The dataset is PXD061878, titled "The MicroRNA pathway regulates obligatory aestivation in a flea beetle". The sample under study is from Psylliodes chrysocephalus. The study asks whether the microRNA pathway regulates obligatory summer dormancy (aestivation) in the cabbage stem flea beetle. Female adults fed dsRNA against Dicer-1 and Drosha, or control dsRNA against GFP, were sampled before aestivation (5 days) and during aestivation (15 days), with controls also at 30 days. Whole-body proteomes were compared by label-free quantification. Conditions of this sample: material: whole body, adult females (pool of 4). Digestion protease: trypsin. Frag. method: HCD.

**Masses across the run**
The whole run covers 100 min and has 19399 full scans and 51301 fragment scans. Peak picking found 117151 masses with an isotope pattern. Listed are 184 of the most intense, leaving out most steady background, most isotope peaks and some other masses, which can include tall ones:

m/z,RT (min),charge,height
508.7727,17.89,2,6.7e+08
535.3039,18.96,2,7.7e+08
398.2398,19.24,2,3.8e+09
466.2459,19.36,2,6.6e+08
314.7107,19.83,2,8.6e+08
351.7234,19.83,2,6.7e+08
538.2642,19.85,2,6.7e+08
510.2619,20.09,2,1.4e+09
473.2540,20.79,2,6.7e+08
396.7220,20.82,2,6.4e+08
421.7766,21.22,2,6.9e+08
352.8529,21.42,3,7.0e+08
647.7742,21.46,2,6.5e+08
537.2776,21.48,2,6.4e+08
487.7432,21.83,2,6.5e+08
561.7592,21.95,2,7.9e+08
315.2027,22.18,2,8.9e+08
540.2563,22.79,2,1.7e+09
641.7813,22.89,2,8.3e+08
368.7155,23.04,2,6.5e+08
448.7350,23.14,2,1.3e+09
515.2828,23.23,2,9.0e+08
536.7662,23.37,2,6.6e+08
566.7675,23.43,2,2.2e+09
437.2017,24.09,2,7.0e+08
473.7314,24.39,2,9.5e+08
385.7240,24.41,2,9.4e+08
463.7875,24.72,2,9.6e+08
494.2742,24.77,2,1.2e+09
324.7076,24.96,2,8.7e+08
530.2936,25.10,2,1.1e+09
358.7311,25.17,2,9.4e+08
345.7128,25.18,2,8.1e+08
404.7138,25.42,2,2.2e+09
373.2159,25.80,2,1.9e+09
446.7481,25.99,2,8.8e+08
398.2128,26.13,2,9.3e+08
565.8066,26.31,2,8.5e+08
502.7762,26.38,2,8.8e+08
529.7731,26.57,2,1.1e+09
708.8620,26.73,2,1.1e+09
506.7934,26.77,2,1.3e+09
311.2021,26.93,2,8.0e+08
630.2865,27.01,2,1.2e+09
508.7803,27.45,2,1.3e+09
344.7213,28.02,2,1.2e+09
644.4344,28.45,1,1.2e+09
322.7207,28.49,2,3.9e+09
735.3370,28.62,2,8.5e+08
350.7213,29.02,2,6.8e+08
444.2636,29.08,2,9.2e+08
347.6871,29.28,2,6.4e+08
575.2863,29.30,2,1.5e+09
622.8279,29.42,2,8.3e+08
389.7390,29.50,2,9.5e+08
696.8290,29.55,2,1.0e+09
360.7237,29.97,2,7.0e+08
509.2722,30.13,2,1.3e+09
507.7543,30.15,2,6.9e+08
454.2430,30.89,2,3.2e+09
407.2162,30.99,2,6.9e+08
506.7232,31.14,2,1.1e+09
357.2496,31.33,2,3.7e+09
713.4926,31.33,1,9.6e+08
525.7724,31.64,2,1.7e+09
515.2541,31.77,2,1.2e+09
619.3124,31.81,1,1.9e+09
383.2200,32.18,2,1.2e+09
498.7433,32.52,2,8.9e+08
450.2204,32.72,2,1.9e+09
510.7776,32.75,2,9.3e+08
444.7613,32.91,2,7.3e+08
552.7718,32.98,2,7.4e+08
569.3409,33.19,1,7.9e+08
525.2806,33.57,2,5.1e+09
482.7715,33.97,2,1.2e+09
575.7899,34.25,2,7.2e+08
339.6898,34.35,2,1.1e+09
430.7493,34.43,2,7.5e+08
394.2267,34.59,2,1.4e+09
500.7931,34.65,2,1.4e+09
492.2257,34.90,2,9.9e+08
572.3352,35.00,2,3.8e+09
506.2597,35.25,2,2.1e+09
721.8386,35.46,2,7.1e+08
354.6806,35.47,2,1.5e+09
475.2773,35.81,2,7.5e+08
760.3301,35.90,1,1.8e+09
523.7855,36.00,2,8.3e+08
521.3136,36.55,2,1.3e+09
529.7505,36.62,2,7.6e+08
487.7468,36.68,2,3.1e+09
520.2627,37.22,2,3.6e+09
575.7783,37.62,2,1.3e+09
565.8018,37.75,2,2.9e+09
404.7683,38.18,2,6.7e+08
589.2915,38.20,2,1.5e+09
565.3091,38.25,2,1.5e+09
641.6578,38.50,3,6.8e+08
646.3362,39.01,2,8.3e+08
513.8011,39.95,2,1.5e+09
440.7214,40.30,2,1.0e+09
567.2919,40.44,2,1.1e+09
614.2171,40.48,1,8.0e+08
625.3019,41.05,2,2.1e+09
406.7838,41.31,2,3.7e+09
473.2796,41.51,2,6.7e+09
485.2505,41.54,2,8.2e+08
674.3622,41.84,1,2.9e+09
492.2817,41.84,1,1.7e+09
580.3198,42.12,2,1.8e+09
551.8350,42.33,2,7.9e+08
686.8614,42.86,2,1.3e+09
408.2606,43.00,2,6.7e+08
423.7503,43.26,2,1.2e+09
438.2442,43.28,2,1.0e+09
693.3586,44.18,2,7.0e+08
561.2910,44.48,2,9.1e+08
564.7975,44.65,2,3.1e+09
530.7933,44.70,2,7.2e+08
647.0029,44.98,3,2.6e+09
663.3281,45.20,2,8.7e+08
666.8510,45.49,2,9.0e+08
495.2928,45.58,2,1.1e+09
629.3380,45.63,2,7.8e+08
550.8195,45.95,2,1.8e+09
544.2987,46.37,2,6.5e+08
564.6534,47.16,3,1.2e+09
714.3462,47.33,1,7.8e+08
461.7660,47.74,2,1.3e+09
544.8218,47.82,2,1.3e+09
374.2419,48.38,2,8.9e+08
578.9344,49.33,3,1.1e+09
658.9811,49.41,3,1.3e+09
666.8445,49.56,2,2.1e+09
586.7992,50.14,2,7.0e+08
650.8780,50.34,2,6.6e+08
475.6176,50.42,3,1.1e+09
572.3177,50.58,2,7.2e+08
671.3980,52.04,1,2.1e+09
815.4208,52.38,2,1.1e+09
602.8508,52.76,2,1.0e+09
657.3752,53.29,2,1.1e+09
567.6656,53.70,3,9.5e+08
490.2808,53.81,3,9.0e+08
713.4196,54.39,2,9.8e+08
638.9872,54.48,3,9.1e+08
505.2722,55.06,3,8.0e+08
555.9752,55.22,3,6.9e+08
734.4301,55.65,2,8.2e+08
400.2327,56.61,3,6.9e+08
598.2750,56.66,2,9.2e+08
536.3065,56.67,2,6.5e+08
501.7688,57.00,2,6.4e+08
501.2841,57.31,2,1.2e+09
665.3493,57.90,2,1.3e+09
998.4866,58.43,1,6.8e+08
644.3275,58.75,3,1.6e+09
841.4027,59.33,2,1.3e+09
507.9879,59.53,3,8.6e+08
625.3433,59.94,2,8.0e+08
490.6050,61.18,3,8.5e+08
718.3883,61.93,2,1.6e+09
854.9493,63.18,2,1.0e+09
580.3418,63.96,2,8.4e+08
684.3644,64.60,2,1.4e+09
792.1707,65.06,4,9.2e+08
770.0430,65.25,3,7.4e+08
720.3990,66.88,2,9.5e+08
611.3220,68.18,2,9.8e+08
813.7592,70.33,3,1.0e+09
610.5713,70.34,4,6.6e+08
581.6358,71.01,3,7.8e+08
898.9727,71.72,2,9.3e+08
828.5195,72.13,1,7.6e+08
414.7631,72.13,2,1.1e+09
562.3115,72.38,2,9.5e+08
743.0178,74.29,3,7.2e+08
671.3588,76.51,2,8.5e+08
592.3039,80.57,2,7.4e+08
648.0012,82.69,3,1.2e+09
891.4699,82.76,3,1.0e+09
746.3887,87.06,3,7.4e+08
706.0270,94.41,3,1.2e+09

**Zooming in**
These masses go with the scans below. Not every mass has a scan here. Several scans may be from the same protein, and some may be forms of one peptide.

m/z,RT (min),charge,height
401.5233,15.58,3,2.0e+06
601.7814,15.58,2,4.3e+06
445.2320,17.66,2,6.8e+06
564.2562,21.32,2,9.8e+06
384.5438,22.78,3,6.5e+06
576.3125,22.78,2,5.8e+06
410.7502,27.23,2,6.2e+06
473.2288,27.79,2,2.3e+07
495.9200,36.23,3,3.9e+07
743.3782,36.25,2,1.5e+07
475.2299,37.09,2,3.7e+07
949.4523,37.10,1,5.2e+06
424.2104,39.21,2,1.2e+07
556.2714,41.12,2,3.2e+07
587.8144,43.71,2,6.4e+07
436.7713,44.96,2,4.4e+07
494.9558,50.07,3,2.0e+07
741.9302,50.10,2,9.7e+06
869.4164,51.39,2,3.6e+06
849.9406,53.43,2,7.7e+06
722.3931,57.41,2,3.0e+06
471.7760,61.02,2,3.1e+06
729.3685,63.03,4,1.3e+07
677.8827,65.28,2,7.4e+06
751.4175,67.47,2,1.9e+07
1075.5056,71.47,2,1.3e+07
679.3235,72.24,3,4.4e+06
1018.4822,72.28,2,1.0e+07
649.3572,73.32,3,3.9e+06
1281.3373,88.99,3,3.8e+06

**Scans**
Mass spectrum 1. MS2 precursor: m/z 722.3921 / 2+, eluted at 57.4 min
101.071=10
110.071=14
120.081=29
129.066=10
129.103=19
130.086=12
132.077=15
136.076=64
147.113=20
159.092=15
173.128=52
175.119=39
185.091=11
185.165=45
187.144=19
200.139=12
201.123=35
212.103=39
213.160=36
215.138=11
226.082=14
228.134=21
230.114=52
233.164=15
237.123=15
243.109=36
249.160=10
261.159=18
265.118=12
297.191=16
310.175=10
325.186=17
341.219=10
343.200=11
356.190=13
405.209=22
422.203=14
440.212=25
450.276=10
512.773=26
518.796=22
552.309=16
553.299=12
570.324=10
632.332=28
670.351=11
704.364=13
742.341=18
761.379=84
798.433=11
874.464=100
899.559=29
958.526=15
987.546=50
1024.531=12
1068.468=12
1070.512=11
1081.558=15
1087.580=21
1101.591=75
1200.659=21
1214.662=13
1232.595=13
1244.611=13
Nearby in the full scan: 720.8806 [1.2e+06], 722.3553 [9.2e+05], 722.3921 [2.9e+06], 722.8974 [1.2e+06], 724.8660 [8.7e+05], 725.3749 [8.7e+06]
Ions assigned: 175.119 -> y_1 +R, 405.209 -> y_3 +TE, 632.332 -> y_5 +NI, 761.379 -> y_6 +E, 874.464 -> y_7 +I, 987.546 -> y_8 +L, 1101.591 -> y_9 +N, 129.066 -> b_2 +GA, 230.114 -> b_3 +T, 343.200 -> b_4 +L, 570.324 -> b_6 +NL, 212.103 -> b_3-H2O, 325.186 -> b_4-H2O, 440.212 -> b_5-NH3, 552.309 -> b_6-H2O, 553.299 -> b_6-NH3, 101.071 -> a_2, 187.144 -> int TL-CO, 200.139 -> int LN-CO, 215.138 -> int TL, 228.134 -> int LN, 341.219 -> int LNL
Suggested sequence: GATLNLIENITER, 0.99
Protein: Uncharacterized protein (PSYICH_LOCUS12847, A0A9P0GJL3)

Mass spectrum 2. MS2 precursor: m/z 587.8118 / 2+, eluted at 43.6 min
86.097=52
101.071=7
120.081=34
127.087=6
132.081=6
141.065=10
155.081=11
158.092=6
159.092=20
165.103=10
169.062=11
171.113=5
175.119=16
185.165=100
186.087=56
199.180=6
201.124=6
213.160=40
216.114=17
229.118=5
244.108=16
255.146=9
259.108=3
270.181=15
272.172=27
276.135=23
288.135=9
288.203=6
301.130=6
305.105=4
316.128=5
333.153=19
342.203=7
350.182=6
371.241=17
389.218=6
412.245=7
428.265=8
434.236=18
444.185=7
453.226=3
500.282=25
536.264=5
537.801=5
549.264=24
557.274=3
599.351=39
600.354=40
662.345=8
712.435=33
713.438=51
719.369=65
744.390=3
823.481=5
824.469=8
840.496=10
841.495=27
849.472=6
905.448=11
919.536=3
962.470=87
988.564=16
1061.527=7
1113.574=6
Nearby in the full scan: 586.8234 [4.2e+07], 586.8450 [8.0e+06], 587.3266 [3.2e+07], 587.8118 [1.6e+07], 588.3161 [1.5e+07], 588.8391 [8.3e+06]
Ions assigned: 175.119 -> y_1 +R, 434.236 -> y_4 +TTG, 549.264 -> y_5 +D, 662.345 -> y_6 +I, 719.369 -> y_7 +G, 905.448 -> y_8 +W, 453.226 -> y_8 2+, 962.470 -> y_9 +G, 213.160 -> b_2 +LV, 270.181 -> b_3 +G, 158.092 -> y_1-NH3, 185.165 -> a_2, 171.113 -> int GI, 201.124 -> int ID-CO, 216.114 -> int GW-CO, 229.118 -> int ID, 244.108 -> int GW, 301.130 -> int GWG, 86.097 -> immonium L/I, 159.092 -> immonium W
Suggested sequence: LVGWGIDTTGR, 0.90
Protein: Maternal protein exuperantia (PSYICH_LOCUS9184, A0A9P0GGP8)

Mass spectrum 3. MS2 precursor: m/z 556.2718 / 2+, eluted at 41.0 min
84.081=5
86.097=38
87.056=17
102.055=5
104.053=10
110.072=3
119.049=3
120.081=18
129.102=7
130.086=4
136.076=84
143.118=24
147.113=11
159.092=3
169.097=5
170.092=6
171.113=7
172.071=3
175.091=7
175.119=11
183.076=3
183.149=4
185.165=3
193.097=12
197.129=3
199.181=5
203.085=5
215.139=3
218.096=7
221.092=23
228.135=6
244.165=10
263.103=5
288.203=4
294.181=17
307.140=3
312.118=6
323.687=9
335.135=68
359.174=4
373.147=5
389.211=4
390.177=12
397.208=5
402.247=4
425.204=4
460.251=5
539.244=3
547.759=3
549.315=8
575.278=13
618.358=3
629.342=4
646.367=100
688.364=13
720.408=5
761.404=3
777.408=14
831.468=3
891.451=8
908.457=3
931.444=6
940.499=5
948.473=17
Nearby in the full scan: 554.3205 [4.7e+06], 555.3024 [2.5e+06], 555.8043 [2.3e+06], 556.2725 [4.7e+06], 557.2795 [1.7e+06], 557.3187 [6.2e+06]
Ions assigned: 175.119 -> y_1 +R, 288.203 -> y_2 +L, 402.247 -> y_3 +N, 549.315 -> y_4 +F, 646.367 -> y_5 +P, 323.687 -> y_5 2+, 777.408 -> y_6 +M, 389.211 -> y_6 2+, 891.451 -> y_7 +N, 948.473 -> y_8 +G, 221.092 -> b_2 +YG, 335.135 -> b_3 +N, 629.342 -> y_5-NH3, 931.444 -> y_8-NH3, 203.085 -> b_2-H2O, 193.097 -> a_2, 307.140 -> a_3, 547.759 -> parent-NH3 2+, 172.071 -> int GN, 228.135 -> int NL, 359.174 -> int PFN, 86.097 -> immonium L/I, 87.056 -> immonium N, 104.053 -> immonium M, 120.081 -> immonium F, 136.076 -> immonium Y
Suggested sequence: YGNMPFNLR, 0.99
Protein: Peptidase M24 domain-containing protein (PSYICH_LOCUS6878, A0A9P0GDS9)

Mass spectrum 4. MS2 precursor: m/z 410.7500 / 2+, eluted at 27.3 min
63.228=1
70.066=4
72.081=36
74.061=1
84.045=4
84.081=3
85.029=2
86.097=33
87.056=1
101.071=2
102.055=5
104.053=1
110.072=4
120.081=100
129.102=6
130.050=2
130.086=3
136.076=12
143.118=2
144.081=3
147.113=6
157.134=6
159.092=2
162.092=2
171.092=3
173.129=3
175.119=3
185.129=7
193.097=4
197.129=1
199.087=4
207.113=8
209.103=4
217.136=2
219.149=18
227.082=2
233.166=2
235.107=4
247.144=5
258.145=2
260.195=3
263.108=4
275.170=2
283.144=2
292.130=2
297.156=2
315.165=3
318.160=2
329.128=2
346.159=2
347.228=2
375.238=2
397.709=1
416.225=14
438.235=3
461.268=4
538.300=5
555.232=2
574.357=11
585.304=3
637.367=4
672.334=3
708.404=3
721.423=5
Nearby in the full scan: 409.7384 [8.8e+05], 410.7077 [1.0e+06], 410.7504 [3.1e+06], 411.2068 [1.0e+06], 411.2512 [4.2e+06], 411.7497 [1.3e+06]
Ions assigned: 147.113 -> y_1 +K, 260.195 -> y_2 +I, 347.228 -> y_3 +S, 461.268 -> y_4 +N, 574.357 -> y_5 +I, 721.423 -> y_6 +F, 247.144 -> b_2 +VF, 129.102 -> y_1-H2O, 130.086 -> y_1-NH3, 219.149 -> a_2, 297.156 -> int INS-H2O, 315.165 -> int INS, 72.081 -> immonium V, 84.081 -> immonium K-NH3, 86.097 -> immonium L/I, 87.056 -> immonium N, 120.081 -> immonium F
Suggested sequence: VFINSIK, 0.95
Protein: CLIP domain-containing serine protease (PSYICH_LOCUS7496, A0A9P0CQC8)

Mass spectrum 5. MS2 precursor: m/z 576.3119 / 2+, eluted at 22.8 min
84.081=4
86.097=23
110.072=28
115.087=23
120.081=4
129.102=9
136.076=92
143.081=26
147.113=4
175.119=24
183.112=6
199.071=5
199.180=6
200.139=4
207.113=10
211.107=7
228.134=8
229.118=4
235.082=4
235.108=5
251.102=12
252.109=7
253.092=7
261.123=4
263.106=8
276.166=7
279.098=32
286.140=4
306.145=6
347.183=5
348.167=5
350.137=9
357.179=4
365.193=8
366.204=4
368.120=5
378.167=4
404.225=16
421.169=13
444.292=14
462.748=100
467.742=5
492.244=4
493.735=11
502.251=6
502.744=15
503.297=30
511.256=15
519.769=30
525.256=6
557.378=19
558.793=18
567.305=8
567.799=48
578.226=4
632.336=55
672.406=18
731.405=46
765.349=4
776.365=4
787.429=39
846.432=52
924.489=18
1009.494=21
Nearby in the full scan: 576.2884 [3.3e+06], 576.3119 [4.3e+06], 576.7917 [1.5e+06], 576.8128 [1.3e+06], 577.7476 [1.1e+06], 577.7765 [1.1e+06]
Ions assigned: 175.119 -> y_1 +R, 444.292 -> y_4 +GLV, 557.378 -> y_5 +I, 672.406 -> y_6 +D, 787.429 -> y_7 +D, 924.489 -> y_8 +H, 462.748 -> y_8 2+, 519.769 -> y_9 2+ +N, 228.134 -> b_2 +LN, 365.193 -> b_3 +H, 765.349 -> b_7, 511.256 -> y_9-NH3 2+, 211.107 -> b_2-NH3, 347.183 -> b_3-H2O, 348.167 -> b_3-NH3, 200.139 -> a_2, 567.305 -> parent-H2O 2+, 567.799 -> parent-NH3 2+, 229.118 -> int DI, 252.109 -> int NH, 253.092 -> int HD, 286.140 -> int DIG, 368.120 -> int HDD, 86.097 -> immonium L/I, 110.072 -> immonium H
Suggested sequence: LNHDDIGLVR, 0.99
Protein: CLIP domain-containing serine protease (PSYICH_LOCUS7496, A0A9P0CQC8)
Likely co-fragmented peptide: AAYDVEVQTR, charge 2, m/z 576.29; its peaks: 143.081 -> b_2, 276.166 -> y_2, 306.145 -> b_3, 404.225 -> y_3, 421.169 -> b_4, 503.297 -> y_4, 632.336 -> y_5, 731.405 -> y_6, 846.432 -> y_7, 1009.494 -> y_8

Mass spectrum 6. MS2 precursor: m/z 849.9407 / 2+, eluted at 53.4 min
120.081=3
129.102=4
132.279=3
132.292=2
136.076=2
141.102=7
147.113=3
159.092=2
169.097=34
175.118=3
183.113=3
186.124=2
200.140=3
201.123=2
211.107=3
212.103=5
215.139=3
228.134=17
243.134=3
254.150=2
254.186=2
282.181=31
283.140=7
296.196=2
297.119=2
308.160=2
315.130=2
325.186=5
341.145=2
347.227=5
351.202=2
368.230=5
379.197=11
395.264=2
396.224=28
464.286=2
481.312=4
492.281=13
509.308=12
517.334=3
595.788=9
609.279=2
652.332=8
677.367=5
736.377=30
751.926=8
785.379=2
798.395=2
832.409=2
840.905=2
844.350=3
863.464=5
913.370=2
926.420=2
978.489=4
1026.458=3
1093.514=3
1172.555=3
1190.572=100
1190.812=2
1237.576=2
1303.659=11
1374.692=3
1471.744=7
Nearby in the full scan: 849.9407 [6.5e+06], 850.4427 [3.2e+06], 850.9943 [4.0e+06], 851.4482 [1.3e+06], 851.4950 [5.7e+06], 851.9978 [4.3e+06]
Ions assigned: 147.113 -> y_1 +K, 347.227 -> y_3 +SI, 517.334 -> y_5 +GI, 677.367 -> y_6 +C(cam), 863.464 -> y_8 +SV, 978.489 -> y_9 +D, 1093.514 -> y_10 +D, 1190.572 -> y_11 +P, 595.788 -> y_11 2+, 1303.659 -> y_12 +L, 652.332 -> y_12 2+, 1374.692 -> y_13 +A, 1471.744 -> y_14 +P, 736.377 -> y_14 2+, 228.134 -> b_2 +LN, 325.186 -> b_3 +P, 396.224 -> b_4 +A, 509.308 -> b_5 +L, 129.102 -> y_1-H2O, 1172.555 -> y_11-H2O, 211.107 -> b_2-NH3, 308.160 -> b_3-NH3, 379.197 -> b_4-NH3, 492.281 -> b_5-NH3, 200.140 -> a_2, 368.230 -> a_4, 481.312 -> a_5, 141.102 -> int PA-CO, 169.097 -> int PA, 183.113 -> int IS-H2O, 201.123 -> int IS, 212.103 -> int NP, 282.181 -> int PAL, 283.140 -> int NPA
Suggested sequence: LNPALPDDSVC(cam)GISIK, 0.99
Protein: CLIP domain-containing serine protease (PSYICH_LOCUS7496, A0A9P0CQC8)

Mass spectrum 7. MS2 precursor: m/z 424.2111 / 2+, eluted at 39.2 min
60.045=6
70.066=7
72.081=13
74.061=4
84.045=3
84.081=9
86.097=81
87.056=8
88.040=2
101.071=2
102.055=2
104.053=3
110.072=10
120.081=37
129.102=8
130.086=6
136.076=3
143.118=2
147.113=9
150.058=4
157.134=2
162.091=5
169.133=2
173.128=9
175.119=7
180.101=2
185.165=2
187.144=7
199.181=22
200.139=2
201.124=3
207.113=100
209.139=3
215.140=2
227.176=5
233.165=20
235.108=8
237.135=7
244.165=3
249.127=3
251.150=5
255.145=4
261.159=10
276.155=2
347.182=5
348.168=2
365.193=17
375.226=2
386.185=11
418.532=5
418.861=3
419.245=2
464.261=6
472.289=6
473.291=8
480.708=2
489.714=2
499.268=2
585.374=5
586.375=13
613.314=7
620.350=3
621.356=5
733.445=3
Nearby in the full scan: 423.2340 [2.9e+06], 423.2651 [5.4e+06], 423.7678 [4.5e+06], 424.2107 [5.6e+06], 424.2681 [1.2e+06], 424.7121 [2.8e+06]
Ions assigned: 150.058 -> y_1 +M, 249.127 -> y_2 +V, 386.185 -> y_3 +H, 499.268 -> y_4 +L, 613.314 -> y_5 +N, 235.108 -> b_2 +SF, 60.045 -> a_1, 207.113 -> a_2, 209.139 -> int HV-CO, 237.135 -> int HV, 251.150 -> int LH, 365.193 -> int NLH, 464.261 -> int NLHV, 72.081 -> immonium V, 86.097 -> immonium L/I, 87.056 -> immonium N, 104.053 -> immonium M, 110.072 -> immonium H, 120.081 -> immonium F
Suggested sequence: SFNLHVM, 0.65
Protein: Maternal protein exuperantia (PSYICH_LOCUS9184, A0A9P0GGP8), if the peptide is right

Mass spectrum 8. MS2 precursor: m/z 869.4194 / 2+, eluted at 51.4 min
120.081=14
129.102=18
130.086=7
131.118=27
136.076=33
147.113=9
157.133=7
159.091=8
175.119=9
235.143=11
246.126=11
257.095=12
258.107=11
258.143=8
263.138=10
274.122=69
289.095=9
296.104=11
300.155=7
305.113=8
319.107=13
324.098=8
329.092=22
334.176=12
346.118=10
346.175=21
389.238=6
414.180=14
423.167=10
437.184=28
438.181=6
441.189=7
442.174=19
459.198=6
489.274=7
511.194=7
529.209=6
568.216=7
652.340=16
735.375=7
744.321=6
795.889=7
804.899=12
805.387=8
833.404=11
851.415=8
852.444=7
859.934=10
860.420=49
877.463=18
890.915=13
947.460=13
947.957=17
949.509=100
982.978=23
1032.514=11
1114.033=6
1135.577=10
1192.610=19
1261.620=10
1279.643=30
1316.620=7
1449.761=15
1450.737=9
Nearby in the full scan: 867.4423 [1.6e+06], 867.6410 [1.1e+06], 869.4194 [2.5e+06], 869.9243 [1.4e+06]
Ions assigned: 175.119 -> y_1 +R, 489.274 -> y_4 +TNV, 652.340 -> y_5 +Y, 852.444 -> y_7 +TV, 949.509 -> y_8 +P, 1135.577 -> y_9 +W, 1192.610 -> y_10 +G, 1279.643 -> y_11 +S, 1449.761 -> y_13 +GL, 805.387 -> y_14 2+ +C(cam), 289.095 -> b_2 +QC(cam), 346.118 -> b_3 +G, 459.198 -> b_4 +L, 1261.620 -> y_11-H2O, 329.092 -> b_3-NH3, 441.189 -> b_4-H2O, 442.174 -> b_4-NH3, 529.209 -> b_5-NH3, 860.420 -> parent-H2O 2+, 235.143 -> int VY-CO, 258.143 -> int GLS, 263.138 -> int VY, 136.076 -> immonium Y, 159.091 -> immonium W
Suggested sequence: QC(cam)GLSGWPTVYTNVR, 0.99
Protein: CLIP domain-containing serine protease (PSYICH_LOCUS7496, A0A9P0CQC8)

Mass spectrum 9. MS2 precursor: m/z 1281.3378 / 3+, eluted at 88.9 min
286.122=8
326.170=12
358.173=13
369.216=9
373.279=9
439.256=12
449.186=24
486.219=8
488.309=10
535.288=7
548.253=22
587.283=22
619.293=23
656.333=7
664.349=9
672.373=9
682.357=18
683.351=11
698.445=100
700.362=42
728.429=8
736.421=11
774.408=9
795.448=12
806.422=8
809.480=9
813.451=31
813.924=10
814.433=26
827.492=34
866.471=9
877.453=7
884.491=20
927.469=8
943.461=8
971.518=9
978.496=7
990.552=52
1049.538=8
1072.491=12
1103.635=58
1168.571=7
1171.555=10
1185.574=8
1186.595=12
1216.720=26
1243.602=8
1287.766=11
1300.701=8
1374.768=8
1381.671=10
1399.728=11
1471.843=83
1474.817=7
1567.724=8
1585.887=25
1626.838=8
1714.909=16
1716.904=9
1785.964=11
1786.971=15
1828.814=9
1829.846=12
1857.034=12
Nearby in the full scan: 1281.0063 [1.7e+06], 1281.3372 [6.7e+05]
Ions assigned: none made
Suggested sequence: no reliable match

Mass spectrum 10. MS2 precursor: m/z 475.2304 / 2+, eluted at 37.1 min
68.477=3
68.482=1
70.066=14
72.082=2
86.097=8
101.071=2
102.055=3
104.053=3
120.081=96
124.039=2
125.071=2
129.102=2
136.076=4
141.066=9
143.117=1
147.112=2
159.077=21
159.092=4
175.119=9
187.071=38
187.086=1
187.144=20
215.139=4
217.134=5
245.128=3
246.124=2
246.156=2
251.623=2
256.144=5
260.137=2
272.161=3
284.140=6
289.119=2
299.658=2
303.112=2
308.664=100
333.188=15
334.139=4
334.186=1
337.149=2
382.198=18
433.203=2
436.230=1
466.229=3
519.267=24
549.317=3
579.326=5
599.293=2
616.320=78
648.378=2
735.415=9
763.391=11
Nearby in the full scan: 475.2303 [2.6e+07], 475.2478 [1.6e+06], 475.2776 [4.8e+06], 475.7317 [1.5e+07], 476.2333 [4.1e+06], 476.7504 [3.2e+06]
Ions assigned: 175.119 -> y_1 +R, 246.156 -> y_2 +A, 333.188 -> y_3 +S, 519.267 -> y_4 +W, 260.137 -> y_4 2+, 616.320 -> y_5 +P, 308.664 -> y_5 2+, 763.391 -> y_6 +F, 382.198 -> y_6 2+, 187.071 -> b_2 +GE, 334.139 -> b_3 +F, 251.623 -> y_4-NH3 2+, 599.293 -> y_5-NH3, 299.658 -> y_5-H2O 2+, 159.077 -> a_2, 466.229 -> parent-H2O 2+, 217.134 -> int FP-CO, 245.128 -> int FP, 256.144 -> int PW-CO, 284.140 -> int PW, 70.066 -> immonium P, 102.055 -> immonium E, 120.081 -> immonium F, 159.092 -> immonium W
Suggested sequence: GEFPWSAR, 0.99
Protein: CLIP domain-containing serine protease (PSYICH_LOCUS7496, A0A9P0CQC8)
Likely co-fragmented peptide: NGMVLFGGR, charge 2, m/z 475.75; its peaks: 303.112 -> b_3, 436.230 -> y_4, 549.317 -> y_5, 648.378 -> y_6

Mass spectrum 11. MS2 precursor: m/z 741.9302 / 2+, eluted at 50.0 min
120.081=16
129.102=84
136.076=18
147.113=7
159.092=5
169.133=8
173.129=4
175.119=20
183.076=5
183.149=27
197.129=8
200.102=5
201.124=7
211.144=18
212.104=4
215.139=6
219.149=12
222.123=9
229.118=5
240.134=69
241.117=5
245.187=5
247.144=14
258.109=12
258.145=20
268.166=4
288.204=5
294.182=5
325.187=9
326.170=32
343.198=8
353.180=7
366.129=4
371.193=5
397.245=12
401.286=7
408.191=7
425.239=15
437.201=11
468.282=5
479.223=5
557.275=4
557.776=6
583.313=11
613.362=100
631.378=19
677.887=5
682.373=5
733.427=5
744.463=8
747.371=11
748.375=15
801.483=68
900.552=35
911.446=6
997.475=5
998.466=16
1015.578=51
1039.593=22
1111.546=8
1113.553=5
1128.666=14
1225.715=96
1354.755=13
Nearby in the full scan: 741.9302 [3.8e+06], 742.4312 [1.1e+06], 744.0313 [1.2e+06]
Ions assigned: 175.119 -> y_1 +R, 288.204 -> y_2 +I, 401.286 -> y_3 +I, 631.378 -> y_5 +TE, 744.463 -> y_6 +I, 801.483 -> y_7 +G, 900.552 -> y_8 +V, 1015.578 -> y_9 +D, 1128.666 -> y_10 +L, 1225.715 -> y_11 +P, 613.362 -> y_11 2+, 1354.755 -> y_12 +E, 677.887 -> y_12 2+, 258.145 -> b_2 +KE, 468.282 -> b_4 +PL, 583.313 -> b_5 +D, 682.373 -> b_6 +V, 240.134 -> b_2-H2O, 241.117 -> b_2-NH3, 183.149 -> int PL-CO, 197.129 -> int IT-H2O, 201.124 -> int LD-CO, 211.144 -> int PL, 215.139 -> int IT, 229.118 -> int LD, 326.170 -> int PLD, 425.239 -> int PLDV
Suggested sequence: KEPLDVGITEIIR, 0.99
Protein: CLIP domain-containing serine protease (PSYICH_LOCUS7496, A0A9P0CQC8)
Likely co-fragmented peptide: EAGLLSYPEIC(cam)TK, charge 2, m/z 740.87; its peaks: 147.113 -> y_1, 258.109 -> b_3, 371.193 -> b_4, 408.191 -> y_3, 747.371 -> y_6

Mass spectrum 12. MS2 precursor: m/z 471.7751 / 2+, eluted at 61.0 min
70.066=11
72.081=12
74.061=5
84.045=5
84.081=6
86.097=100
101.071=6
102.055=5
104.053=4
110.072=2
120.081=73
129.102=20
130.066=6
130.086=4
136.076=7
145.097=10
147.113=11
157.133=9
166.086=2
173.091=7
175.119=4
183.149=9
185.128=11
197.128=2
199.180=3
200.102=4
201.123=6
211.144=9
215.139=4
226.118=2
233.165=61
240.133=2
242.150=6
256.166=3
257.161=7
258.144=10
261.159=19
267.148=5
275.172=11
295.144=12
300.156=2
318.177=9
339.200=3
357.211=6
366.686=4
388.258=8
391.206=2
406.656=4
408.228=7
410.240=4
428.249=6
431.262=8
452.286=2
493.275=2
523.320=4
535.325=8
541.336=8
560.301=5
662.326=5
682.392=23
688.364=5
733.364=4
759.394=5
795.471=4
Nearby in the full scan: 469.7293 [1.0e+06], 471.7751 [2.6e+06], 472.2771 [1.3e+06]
Ions assigned: 147.113 -> y_1 +K, 275.172 -> y_2 +Q, 388.258 -> y_3 +I, 535.325 -> y_4 +F, 682.392 -> y_5 +F, 795.471 -> y_6 +L, 261.159 -> b_2 +FL, 408.228 -> b_3 +F, 129.102 -> y_1-H2O, 130.086 -> y_1-NH3, 257.161 -> y_2-H2O, 258.144 -> y_2-NH3, 233.165 -> a_2, 242.150 -> int IQ, 267.148 -> int FF-CO, 295.144 -> int FF, 84.045 -> immonium Q-NH3, 84.081 -> immonium K-NH3, 86.097 -> immonium L/I, 101.071 -> immonium Q, 120.081 -> immonium F
Suggested sequence: FLFFIQK, 0.99
Protein: Uncharacterized protein (PSYICH_LOCUS12847, A0A9P0GJL3)

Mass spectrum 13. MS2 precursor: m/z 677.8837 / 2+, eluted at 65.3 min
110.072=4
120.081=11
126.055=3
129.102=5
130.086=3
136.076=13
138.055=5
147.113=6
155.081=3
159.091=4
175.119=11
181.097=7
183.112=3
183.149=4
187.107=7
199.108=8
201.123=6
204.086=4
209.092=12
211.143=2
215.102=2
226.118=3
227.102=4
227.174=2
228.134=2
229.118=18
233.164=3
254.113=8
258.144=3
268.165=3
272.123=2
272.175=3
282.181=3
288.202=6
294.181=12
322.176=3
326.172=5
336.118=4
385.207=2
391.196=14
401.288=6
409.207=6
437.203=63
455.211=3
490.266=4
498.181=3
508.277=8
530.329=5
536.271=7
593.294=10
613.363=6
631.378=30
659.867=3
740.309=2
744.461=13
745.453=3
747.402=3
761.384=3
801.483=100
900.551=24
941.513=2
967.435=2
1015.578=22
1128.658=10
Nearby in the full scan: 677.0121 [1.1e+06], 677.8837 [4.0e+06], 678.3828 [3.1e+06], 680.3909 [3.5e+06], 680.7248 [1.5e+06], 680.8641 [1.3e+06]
Against scan 11, the neutral mass is about 128.09 Da lighter. Recurring here: that scan's y_3, y_5, y_6, y_7, y_8, y_9, y_10 and y_11 2+. Moved by the same mass: scan 11's b_5 to 455.211 (b_4 here).
Ions assigned: 175.119 -> y_1 +R, 288.202 -> y_2 +I, 401.288 -> y_3 +I, 530.329 -> y_4 +E, 631.378 -> y_5 +T, 744.461 -> y_6 +I, 801.483 -> y_7 +G, 900.551 -> y_8 +V, 1015.578 -> y_9 +D, 1128.658 -> y_10 +L, 613.363 -> y_11 2+ +P, 227.102 -> b_2 +EP, 455.211 -> b_4 +LD, 209.092 -> b_2-H2O, 322.176 -> b_3-H2O, 437.203 -> b_4-H2O, 536.271 -> b_5-H2O, 593.294 -> b_6-H2O, 199.108 -> a_2, 183.149 -> int PL-CO, 187.107 -> int DV-CO, 201.123 -> int LD-CO, 211.143 -> int PL, 215.102 -> int DV, 227.174 -> int II, 229.118 -> int LD, 272.123 -> int DVG, 326.172 -> int PLD, 385.207 -> int LDVG
Suggested sequence: EPLDVGITEIIR, 0.99
Protein: CLIP domain-containing serine protease (PSYICH_LOCUS7496, A0A9P0CQC8)

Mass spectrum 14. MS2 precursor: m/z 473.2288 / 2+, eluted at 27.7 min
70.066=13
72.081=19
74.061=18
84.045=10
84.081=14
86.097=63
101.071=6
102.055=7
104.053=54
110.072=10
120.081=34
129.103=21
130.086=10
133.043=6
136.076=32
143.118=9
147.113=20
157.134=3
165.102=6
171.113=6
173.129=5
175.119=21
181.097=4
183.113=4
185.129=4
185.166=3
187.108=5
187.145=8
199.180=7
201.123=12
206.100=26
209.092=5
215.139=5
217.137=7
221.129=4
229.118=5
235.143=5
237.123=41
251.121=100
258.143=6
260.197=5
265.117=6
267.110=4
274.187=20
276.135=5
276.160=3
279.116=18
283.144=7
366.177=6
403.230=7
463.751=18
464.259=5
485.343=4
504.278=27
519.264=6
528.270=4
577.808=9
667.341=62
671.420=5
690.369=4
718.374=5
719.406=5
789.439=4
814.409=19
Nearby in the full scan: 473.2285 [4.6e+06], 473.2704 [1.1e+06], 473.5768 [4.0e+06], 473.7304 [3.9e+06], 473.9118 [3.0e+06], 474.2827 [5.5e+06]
Ions assigned: 175.119 -> y_1 +R, 274.187 -> y_2 +V, 403.230 -> y_3 +E, 504.278 -> y_4 +T, 667.341 -> y_5 +Y, 814.409 -> y_6 +F, 279.116 -> b_2 +MF, 251.121 -> a_2, 201.123 -> int EV-CO, 229.118 -> int EV, 237.123 -> int YT-CO, 265.117 -> int YT, 72.081 -> immonium V, 74.061 -> immonium T, 84.045 -> immonium E-H2O, 102.055 -> immonium E, 104.053 -> immonium M, 120.081 -> immonium F, 136.076 -> immonium Y
Suggested sequence: MFYTEVR, 0.99
Protein: Peptidase M24 domain-containing protein (PSYICH_LOCUS6878, A0A9P0GDS9)

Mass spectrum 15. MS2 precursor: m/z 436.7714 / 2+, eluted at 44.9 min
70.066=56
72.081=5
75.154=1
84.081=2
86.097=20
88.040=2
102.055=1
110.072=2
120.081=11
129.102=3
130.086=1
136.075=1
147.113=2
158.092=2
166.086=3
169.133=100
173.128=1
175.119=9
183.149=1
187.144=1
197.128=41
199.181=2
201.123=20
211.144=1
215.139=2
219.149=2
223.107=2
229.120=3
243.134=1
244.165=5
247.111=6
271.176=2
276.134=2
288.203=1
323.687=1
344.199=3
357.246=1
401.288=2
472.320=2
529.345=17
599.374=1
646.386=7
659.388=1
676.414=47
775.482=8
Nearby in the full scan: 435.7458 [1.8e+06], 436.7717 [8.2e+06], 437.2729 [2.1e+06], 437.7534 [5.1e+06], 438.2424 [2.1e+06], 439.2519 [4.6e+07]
Ions assigned: 175.119 -> y_1 +R, 288.203 -> y_2 +L, 401.288 -> y_3 +L, 472.320 -> y_4 +A, 529.345 -> y_5 +G, 676.414 -> y_6 +F, 775.482 -> y_7 +V, 197.128 -> b_2 +PV, 344.199 -> b_3 +F, 158.092 -> y_1-NH3, 271.176 -> y_2-NH3, 659.388 -> y_6-NH3, 169.133 -> a_2, 276.134 -> int FGA, 70.066 -> immonium P, 72.081 -> immonium V, 86.097 -> immonium L/I, 120.081 -> immonium F
Suggested sequence: PVFGALLR, 0.99
Protein: Maternal protein exuperantia (PSYICH_LOCUS9184, A0A9P0GGP8)

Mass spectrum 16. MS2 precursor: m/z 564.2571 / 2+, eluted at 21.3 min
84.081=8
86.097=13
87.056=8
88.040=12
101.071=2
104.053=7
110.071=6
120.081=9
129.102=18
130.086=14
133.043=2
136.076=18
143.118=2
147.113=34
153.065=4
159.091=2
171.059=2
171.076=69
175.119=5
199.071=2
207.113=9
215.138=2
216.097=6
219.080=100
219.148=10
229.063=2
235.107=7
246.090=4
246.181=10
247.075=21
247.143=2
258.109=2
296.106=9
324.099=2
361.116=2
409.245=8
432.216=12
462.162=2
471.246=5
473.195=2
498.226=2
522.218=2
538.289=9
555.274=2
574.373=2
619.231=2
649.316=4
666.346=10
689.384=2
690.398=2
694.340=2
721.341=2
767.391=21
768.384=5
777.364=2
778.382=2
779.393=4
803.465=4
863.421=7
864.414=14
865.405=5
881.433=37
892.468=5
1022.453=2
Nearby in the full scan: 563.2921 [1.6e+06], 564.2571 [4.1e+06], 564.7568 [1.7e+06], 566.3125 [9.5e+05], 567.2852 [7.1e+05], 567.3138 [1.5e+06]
Ions assigned: 147.113 -> y_1 +K, 246.181 -> y_2 +V, 409.245 -> y_3 +Y, 538.289 -> y_4 +E, 666.346 -> y_5 +Q, 767.391 -> y_6 +T, 881.433 -> y_7 +N, 247.075 -> b_2 +DM, 361.116 -> b_3 +N, 462.162 -> b_4 +T, 129.102 -> y_1-H2O, 130.086 -> y_1-NH3, 649.316 -> y_5-NH3, 863.421 -> y_7-H2O, 864.414 -> y_7-NH3, 432.216 -> y_7-H2O 2+, 498.226 -> y_8-NH3 2+, 229.063 -> b_2-H2O, 88.040 -> a_1, 219.080 -> a_2, 216.097 -> int NT, 246.090 -> int MN, 258.109 -> int QE, 473.195 -> int NTQE, 522.218 -> int TQEY, 84.081 -> immonium K-NH3, 87.056 -> immonium N, 101.071 -> immonium Q, 104.053 -> immonium M, 136.076 -> immonium Y
Suggested sequence: DMNTQEYVK, 0.99
Protein: Maternal protein exuperantia (PSYICH_LOCUS9184, A0A9P0GGP8)

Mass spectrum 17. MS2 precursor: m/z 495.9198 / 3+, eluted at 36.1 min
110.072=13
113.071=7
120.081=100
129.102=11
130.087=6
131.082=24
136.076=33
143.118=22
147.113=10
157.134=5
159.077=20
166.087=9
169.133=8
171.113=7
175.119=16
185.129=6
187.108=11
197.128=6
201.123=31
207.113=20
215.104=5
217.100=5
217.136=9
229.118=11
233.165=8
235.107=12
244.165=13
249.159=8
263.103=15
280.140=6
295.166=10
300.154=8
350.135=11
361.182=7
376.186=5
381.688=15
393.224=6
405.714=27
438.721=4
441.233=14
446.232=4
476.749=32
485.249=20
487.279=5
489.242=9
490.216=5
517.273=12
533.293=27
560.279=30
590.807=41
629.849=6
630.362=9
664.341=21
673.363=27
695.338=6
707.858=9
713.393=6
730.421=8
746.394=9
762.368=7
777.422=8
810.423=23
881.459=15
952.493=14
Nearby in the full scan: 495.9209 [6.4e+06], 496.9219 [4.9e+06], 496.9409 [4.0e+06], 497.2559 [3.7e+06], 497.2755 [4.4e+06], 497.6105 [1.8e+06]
Ions assigned: 175.119 -> y_1 +R, 361.182 -> y_3 +GE, 489.242 -> y_4 +Q, 560.279 -> y_5 +A, 673.363 -> y_6 +L, 810.423 -> y_7 +H, 405.714 -> y_7 2+, 881.459 -> y_8 +A, 441.233 -> y_8 2+, 952.493 -> y_9 +A, 476.749 -> y_9 2+, 533.293 -> y_10 2+ +I, 590.807 -> y_11 2+ +D, 664.341 -> y_12 2+ +F, 707.858 -> y_13 2+ +S, 159.077 -> b_2 +AS, 131.082 -> a_2, 157.134 -> int IA-CO, 185.129 -> int IA, 201.123 -> int DI-CO, 207.113 -> int SF-CO, 229.118 -> int DI, 235.107 -> int SF, 263.103 -> int FD, 280.140 -> int AAH, 300.154 -> int DIA, 350.135 -> int SFD, 376.186 -> int FDI, 393.224 -> int IAAH, 110.072 -> immonium H, 120.081 -> immonium F
Suggested sequence: ASFDIAAHLAQGER, 0.99
Protein: Maternal protein exuperantia (PSYICH_LOCUS9184, A0A9P0GGP8)

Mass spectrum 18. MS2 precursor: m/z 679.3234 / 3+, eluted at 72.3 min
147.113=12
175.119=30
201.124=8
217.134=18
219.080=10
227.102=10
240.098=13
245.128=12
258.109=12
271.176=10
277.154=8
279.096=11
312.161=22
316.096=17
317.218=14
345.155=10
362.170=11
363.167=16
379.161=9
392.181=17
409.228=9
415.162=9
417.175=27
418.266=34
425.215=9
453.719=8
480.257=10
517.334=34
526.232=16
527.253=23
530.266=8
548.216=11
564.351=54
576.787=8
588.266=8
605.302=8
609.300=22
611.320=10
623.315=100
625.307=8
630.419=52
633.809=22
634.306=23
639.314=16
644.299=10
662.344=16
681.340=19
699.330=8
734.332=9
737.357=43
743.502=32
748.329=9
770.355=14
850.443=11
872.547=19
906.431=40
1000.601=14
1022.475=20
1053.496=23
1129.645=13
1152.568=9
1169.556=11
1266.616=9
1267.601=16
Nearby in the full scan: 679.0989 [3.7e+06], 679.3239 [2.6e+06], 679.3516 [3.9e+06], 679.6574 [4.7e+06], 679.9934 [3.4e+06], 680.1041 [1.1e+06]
Ions assigned: 175.119 -> y_1 +R, 425.215 -> y_3 +YS, 623.315 -> y_5 +PT, 312.161 -> y_5 2+, 737.357 -> y_6 +N, 850.443 -> y_7 +L, 1169.556 -> y_10 +FGD, 1266.616 -> y_11 +P, 633.809 -> y_11 2+, 699.330 -> y_12 2+ +M, 363.167 -> b_3 +FSQ, 526.232 -> b_4 +Y, 639.314 -> b_5 +I, 770.355 -> b_6 +M, 605.302 -> y_5-H2O, 345.155 -> b_3-H2O, 1053.496 -> b_9-H2O, 611.320 -> a_5, 362.170 -> int PTY, 379.161 -> int SQY, 417.175 -> int PFGD, 634.306 -> y_11 2+ isotope
Suggested sequence: FSQYIMPFGDLNPTYSR, 0.99
Protein: Maternal protein exuperantia (PSYICH_LOCUS9184, A0A9P0GGP8)
Likely co-fragmented peptide: ASIHAEAPEFVDMSVEQEILVTGIK, charge 4, m/z 679.10; its peaks: 147.113 -> y_1, 317.218 -> y_3, 418.266 -> y_4, 480.257 -> b_5, 517.334 -> y_5, 609.300 -> b_6, 630.419 -> y_6, 743.502 -> y_7, 872.547 -> y_8, 906.431 -> b_9, 1000.601 -> y_9, 1129.645 -> y_10, 1152.568 -> b_11, 1267.601 -> b_12

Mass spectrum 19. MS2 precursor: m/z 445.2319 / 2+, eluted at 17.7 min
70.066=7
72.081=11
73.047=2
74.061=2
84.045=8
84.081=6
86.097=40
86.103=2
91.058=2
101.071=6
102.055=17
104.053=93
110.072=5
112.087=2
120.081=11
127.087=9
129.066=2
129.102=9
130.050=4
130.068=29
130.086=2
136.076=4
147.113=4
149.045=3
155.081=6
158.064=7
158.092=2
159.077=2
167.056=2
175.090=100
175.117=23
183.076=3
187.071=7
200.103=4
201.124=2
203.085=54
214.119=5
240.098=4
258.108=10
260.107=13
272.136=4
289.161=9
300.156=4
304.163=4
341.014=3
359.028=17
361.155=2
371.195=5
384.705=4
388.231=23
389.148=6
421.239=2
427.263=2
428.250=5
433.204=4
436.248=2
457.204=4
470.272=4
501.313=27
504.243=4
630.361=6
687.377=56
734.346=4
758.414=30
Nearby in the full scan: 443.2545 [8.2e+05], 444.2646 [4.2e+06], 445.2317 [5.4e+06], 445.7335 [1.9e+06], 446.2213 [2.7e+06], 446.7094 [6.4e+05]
Ions assigned: 175.117 -> y_1 +R, 289.161 -> y_2 +N, 388.231 -> y_3 +V, 501.313 -> y_4 +I, 630.361 -> y_5 +E, 687.377 -> y_6 +G, 758.414 -> y_7 +A, 203.085 -> b_2 +MA, 260.107 -> b_3 +G, 389.148 -> b_4 +E, 158.092 -> y_1-NH3, 272.136 -> y_2-NH3, 371.195 -> y_7-NH3 2+, 175.090 -> a_2, 361.155 -> a_4, 101.071 -> int AG-CO, 129.066 -> int AG, 159.077 -> int GE-CO, 187.071 -> int GE, 214.119 -> int VN, 240.098 -> int AGE-H2O, 258.108 -> int AGE, 300.156 -> int GEI, 72.081 -> immonium V, 84.045 -> immonium E-H2O, 86.097 -> immonium L/I, 102.055 -> immonium E, 104.053 -> immonium M, 112.087 -> immonium R-NH3
Suggested sequence: MAGEIVNR, 0.99
Protein: Peptidase M24 domain-containing protein (PSYICH_LOCUS6878, A0A9P0GDS9)

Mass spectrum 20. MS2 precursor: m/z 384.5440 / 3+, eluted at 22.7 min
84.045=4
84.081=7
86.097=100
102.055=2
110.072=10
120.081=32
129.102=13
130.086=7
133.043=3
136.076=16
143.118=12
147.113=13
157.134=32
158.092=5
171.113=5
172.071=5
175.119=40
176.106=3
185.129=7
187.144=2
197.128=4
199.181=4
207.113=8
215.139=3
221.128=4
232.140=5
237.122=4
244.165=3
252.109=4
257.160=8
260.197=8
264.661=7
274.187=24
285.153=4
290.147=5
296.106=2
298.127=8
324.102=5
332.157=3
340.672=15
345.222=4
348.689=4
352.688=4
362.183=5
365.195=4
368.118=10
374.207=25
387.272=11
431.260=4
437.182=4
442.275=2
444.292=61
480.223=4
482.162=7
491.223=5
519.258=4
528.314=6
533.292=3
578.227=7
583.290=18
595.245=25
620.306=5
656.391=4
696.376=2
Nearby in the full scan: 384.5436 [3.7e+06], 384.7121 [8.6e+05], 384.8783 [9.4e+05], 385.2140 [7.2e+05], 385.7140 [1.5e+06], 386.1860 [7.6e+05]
The same neutral mass as scan 5, at another charge and at about the same time. Shared peaks include that scan's b_3, y_1 and y_4.
Ions assigned: 175.119 -> y_1 +R, 274.187 -> y_2 +V, 387.272 -> y_3 +L, 444.292 -> y_4 +G, 365.195 -> b_3 +LNH, 480.223 -> b_4 +D, 595.245 -> b_5 +D, 298.127 -> b_5 2+, 158.092 -> y_1-NH3, 257.160 -> y_2-NH3, 143.118 -> int IG-CO, 171.113 -> int IG, 252.109 -> int NH, 368.118 -> int HDD, 482.162 -> int NHDD, 86.097 -> immonium L/I, 110.072 -> immonium H
Suggested sequence: LNHDDIGLVR, 0.99
Protein: CLIP domain-containing serine protease (PSYICH_LOCUS7496, A0A9P0CQC8)

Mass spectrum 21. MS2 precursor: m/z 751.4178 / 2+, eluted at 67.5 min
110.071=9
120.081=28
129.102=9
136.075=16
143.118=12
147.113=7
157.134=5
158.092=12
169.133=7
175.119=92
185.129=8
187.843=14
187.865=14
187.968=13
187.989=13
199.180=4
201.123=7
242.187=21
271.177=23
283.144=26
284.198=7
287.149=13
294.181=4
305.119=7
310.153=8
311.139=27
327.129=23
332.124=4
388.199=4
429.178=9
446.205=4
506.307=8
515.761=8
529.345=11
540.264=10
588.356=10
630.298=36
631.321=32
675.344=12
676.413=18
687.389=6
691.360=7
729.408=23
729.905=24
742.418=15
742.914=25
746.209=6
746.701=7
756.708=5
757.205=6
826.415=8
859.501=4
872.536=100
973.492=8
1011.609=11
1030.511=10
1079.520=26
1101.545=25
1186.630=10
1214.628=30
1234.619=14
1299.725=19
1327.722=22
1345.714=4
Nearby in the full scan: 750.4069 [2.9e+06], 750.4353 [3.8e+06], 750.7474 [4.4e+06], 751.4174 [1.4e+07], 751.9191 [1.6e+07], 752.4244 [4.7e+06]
Compared with scan 15, the neutral mass is about 629.29 Da heavier. The peaks in common include scan 15's y_1, y_5 and y_6. Shifted by that mass: that scan's b_2 to 826.415 (b_7 here), b_3 to 973.492 (b_8 here).
Ions assigned: 175.119 -> y_1 +R, 529.345 -> y_5, 676.413 -> y_6 +F, 872.536 -> y_8 +PV, 588.356 -> y_10 2+ +FR, 327.129 -> b_3 +(pyro)-QNT, 630.298 -> b_5 +FR, 826.415 -> b_7 +PV, 973.492 -> b_8 +F, 1030.511 -> b_9 +G, 515.761 -> b_9 2+, 1101.545 -> b_10 +A, 1214.628 -> b_11 +L, 1327.722 -> b_12 +L, 158.092 -> y_1-NH3, 271.177 -> y_2-NH3, 1011.609 -> y_9-NH3, 506.307 -> y_9-NH3 2+, 687.389 -> y_12-NH3 2+, 1186.630 -> a_11, 1299.725 -> a_12, 742.418 -> parent-H2O 2+, 157.134 -> int AL-CO, 185.129 -> int AL, 120.081 -> immonium F, 742.914 -> parent-H2O 2+ isotope
Suggested sequence: (pyro)-QNTFRPVFGALLR, 0.99
Protein: Maternal protein exuperantia (PSYICH_LOCUS9184, A0A9P0GGP8)

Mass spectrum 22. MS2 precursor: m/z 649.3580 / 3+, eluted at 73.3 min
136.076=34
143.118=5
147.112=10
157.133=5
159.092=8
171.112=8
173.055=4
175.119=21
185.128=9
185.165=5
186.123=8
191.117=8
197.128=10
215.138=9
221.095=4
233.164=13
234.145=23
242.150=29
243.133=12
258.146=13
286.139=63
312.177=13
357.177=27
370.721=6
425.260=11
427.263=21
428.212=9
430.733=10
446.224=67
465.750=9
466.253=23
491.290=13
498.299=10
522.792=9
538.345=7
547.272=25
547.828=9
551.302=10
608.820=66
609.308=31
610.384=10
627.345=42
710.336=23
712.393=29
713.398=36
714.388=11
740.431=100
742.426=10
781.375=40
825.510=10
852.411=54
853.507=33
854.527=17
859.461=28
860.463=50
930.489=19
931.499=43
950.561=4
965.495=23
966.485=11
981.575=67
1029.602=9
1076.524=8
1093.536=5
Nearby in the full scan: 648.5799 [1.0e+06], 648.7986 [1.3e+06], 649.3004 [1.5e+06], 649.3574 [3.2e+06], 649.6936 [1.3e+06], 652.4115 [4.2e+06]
Ions assigned: 147.112 -> y_1 +K, 234.145 -> y_2 +S, 446.224 -> y_4 +PD, 547.272 -> y_5 +T, 710.336 -> y_6 +Y, 781.375 -> y_7 +A, 852.411 -> y_8 +A, 965.495 -> y_9 +I, 498.299 -> b_4, 627.345 -> b_5 +E, 740.431 -> b_6 +I, 370.721 -> b_6 2+, 853.507 -> b_7 +I, 427.263 -> b_7 2+, 981.575 -> b_8 +Q, 491.290 -> b_8 2+, 547.828 -> b_9 2+ +I, 428.212 -> y_4-H2O, 1076.524 -> y_10-NH3, 157.133 -> int IA-CO, 185.128 -> int IA, 215.138 -> int EI-CO, 242.150 -> int IQ, 243.133 -> int EI, 136.076 -> immonium Y
Suggested sequence: RLIDEIIQIAAYTPDSK, 0.99
Protein: Maternal protein exuperantia (PSYICH_LOCUS9184, A0A9P0GGP8)

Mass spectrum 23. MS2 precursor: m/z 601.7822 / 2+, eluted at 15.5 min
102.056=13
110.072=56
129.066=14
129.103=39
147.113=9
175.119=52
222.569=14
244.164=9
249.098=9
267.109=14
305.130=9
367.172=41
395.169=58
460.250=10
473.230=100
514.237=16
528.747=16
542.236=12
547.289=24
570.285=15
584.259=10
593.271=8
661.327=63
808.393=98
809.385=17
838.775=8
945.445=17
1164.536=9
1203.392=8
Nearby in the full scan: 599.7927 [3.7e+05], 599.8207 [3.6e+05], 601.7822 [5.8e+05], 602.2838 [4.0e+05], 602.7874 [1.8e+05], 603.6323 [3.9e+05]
Ions assigned: 175.119 -> y_1 +R, 460.250 -> y_4 +AVD, 547.289 -> y_5 +S, 661.327 -> y_6 +N, 808.393 -> y_7 +F, 473.230 -> y_8 2+ +H, 129.066 -> b_2 +GA, 395.169 -> b_4 +EH, 542.236 -> b_5 +F, 528.747 -> y_9-H2O 2+, 367.172 -> a_4, 593.271 -> parent-NH3 2+, 249.098 -> int EH-H2O, 267.109 -> int EH, 102.056 -> immonium E, 110.072 -> immonium H
Suggested sequence: GAEHFNSAVDR, 0.99
Protein: Maternal protein exuperantia (PSYICH_LOCUS9184, A0A9P0GGP8)

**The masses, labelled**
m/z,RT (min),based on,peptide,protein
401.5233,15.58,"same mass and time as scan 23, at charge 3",GAEHFNSAVDR,Maternal protein exuperantia (A0A9P0GGP8)
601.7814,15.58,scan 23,GAEHFNSAVDR,Maternal protein exuperantia (A0A9P0GGP8)
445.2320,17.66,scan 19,MAGEIVNR,Peptidase M24 domain-containing protein (A0A9P0GDS9)
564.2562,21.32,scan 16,DMNTQEYVK,Maternal protein exuperantia (A0A9P0GGP8)
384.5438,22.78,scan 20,LNHDDIGLVR,CLIP domain-containing serine protease (A0A9P0CQC8)
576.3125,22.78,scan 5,LNHDDIGLVR,CLIP domain-containing serine protease (A0A9P0CQC8)
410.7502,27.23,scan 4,VFINSIK,CLIP domain-containing serine protease (A0A9P0CQC8)
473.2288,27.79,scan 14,MFYTEVR,Peptidase M24 domain-containing protein (A0A9P0GDS9)
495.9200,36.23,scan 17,ASFDIAAHLAQGER,Maternal protein exuperantia (A0A9P0GGP8)
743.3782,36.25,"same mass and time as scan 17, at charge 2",ASFDIAAHLAQGER,Maternal protein exuperantia (A0A9P0GGP8)
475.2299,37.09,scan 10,GEFPWSAR,CLIP domain-containing serine protease (A0A9P0CQC8)
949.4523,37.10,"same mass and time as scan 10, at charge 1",GEFPWSAR,CLIP domain-containing serine protease (A0A9P0CQC8)
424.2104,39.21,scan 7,SFNLHVM (uncertain),"Maternal protein exuperantia (A0A9P0GGP8), if the peptide is right"
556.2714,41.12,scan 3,YGNMPFNLR,Peptidase M24 domain-containing protein (A0A9P0GDS9)
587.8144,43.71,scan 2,LVGWGIDTTGR,Maternal protein exuperantia (A0A9P0GGP8)
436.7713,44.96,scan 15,PVFGALLR,Maternal protein exuperantia (A0A9P0GGP8)
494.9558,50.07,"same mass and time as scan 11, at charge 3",KEPLDVGITEIIR,CLIP domain-containing serine protease (A0A9P0CQC8)
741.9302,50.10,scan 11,KEPLDVGITEIIR,CLIP domain-containing serine protease (A0A9P0CQC8)
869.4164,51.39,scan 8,QC(cam)GLSGWPTVYTNVR,CLIP domain-containing serine protease (A0A9P0CQC8)
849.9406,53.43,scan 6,LNPALPDDSVC(cam)GISIK,CLIP domain-containing serine protease (A0A9P0CQC8)
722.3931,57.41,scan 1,GATLNLIENITER,Uncharacterized protein (A0A9P0GJL3)
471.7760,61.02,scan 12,FLFFIQK,Uncharacterized protein (A0A9P0GJL3)
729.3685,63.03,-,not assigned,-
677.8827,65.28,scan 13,EPLDVGITEIIR,CLIP domain-containing serine protease (A0A9P0CQC8)
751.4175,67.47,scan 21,(pyro)-QNTFRPVFGALLR,Maternal protein exuperantia (A0A9P0GGP8)
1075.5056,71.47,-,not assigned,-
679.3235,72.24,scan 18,FSQYIMPFGDLNPTYSR,Maternal protein exuperantia (A0A9P0GGP8)
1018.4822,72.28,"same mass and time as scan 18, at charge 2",FSQYIMPFGDLNPTYSR,Maternal protein exuperantia (A0A9P0GGP8)
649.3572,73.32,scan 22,RLIDEIIQIAAYTPDSK,Maternal protein exuperantia (A0A9P0GGP8)
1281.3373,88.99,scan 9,not assigned,-

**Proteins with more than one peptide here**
- Scans 1 and 12: 2 peptides of Uncharacterized protein (PSYICH_LOCUS12847, A0A9P0GJL3). These scans cover residues 122-128 and 546-558 of its 567 residues.
- Scans 2, 15, 16, 17, 18, 21, 22 and 23: 8 peptides of Maternal protein exuperantia (PSYICH_LOCUS9184, A0A9P0GGP8). These scans cover residues 34-78, 95-103, 195-205, 208-221 and 268-280 of its 435 residues. Scan 7 may belong here too.
- Scans 3, 14 and 19: 3 peptides of Peptidase M24 domain-containing protein (PSYICH_LOCUS6878, A0A9P0GDS9). These scans cover residues 23-30, 263-269 and 272-280 of its 388 residues.
- Scans 4, 5, 6, 8, 10, 11, 13 and 20: 7 peptides of CLIP domain-containing serine protease (PSYICH_LOCUS7496, A0A9P0CQC8). These scans cover residues 45-51, 99-114, 127-134, 193-205, 215-224 and 334-348 of its 362 residues.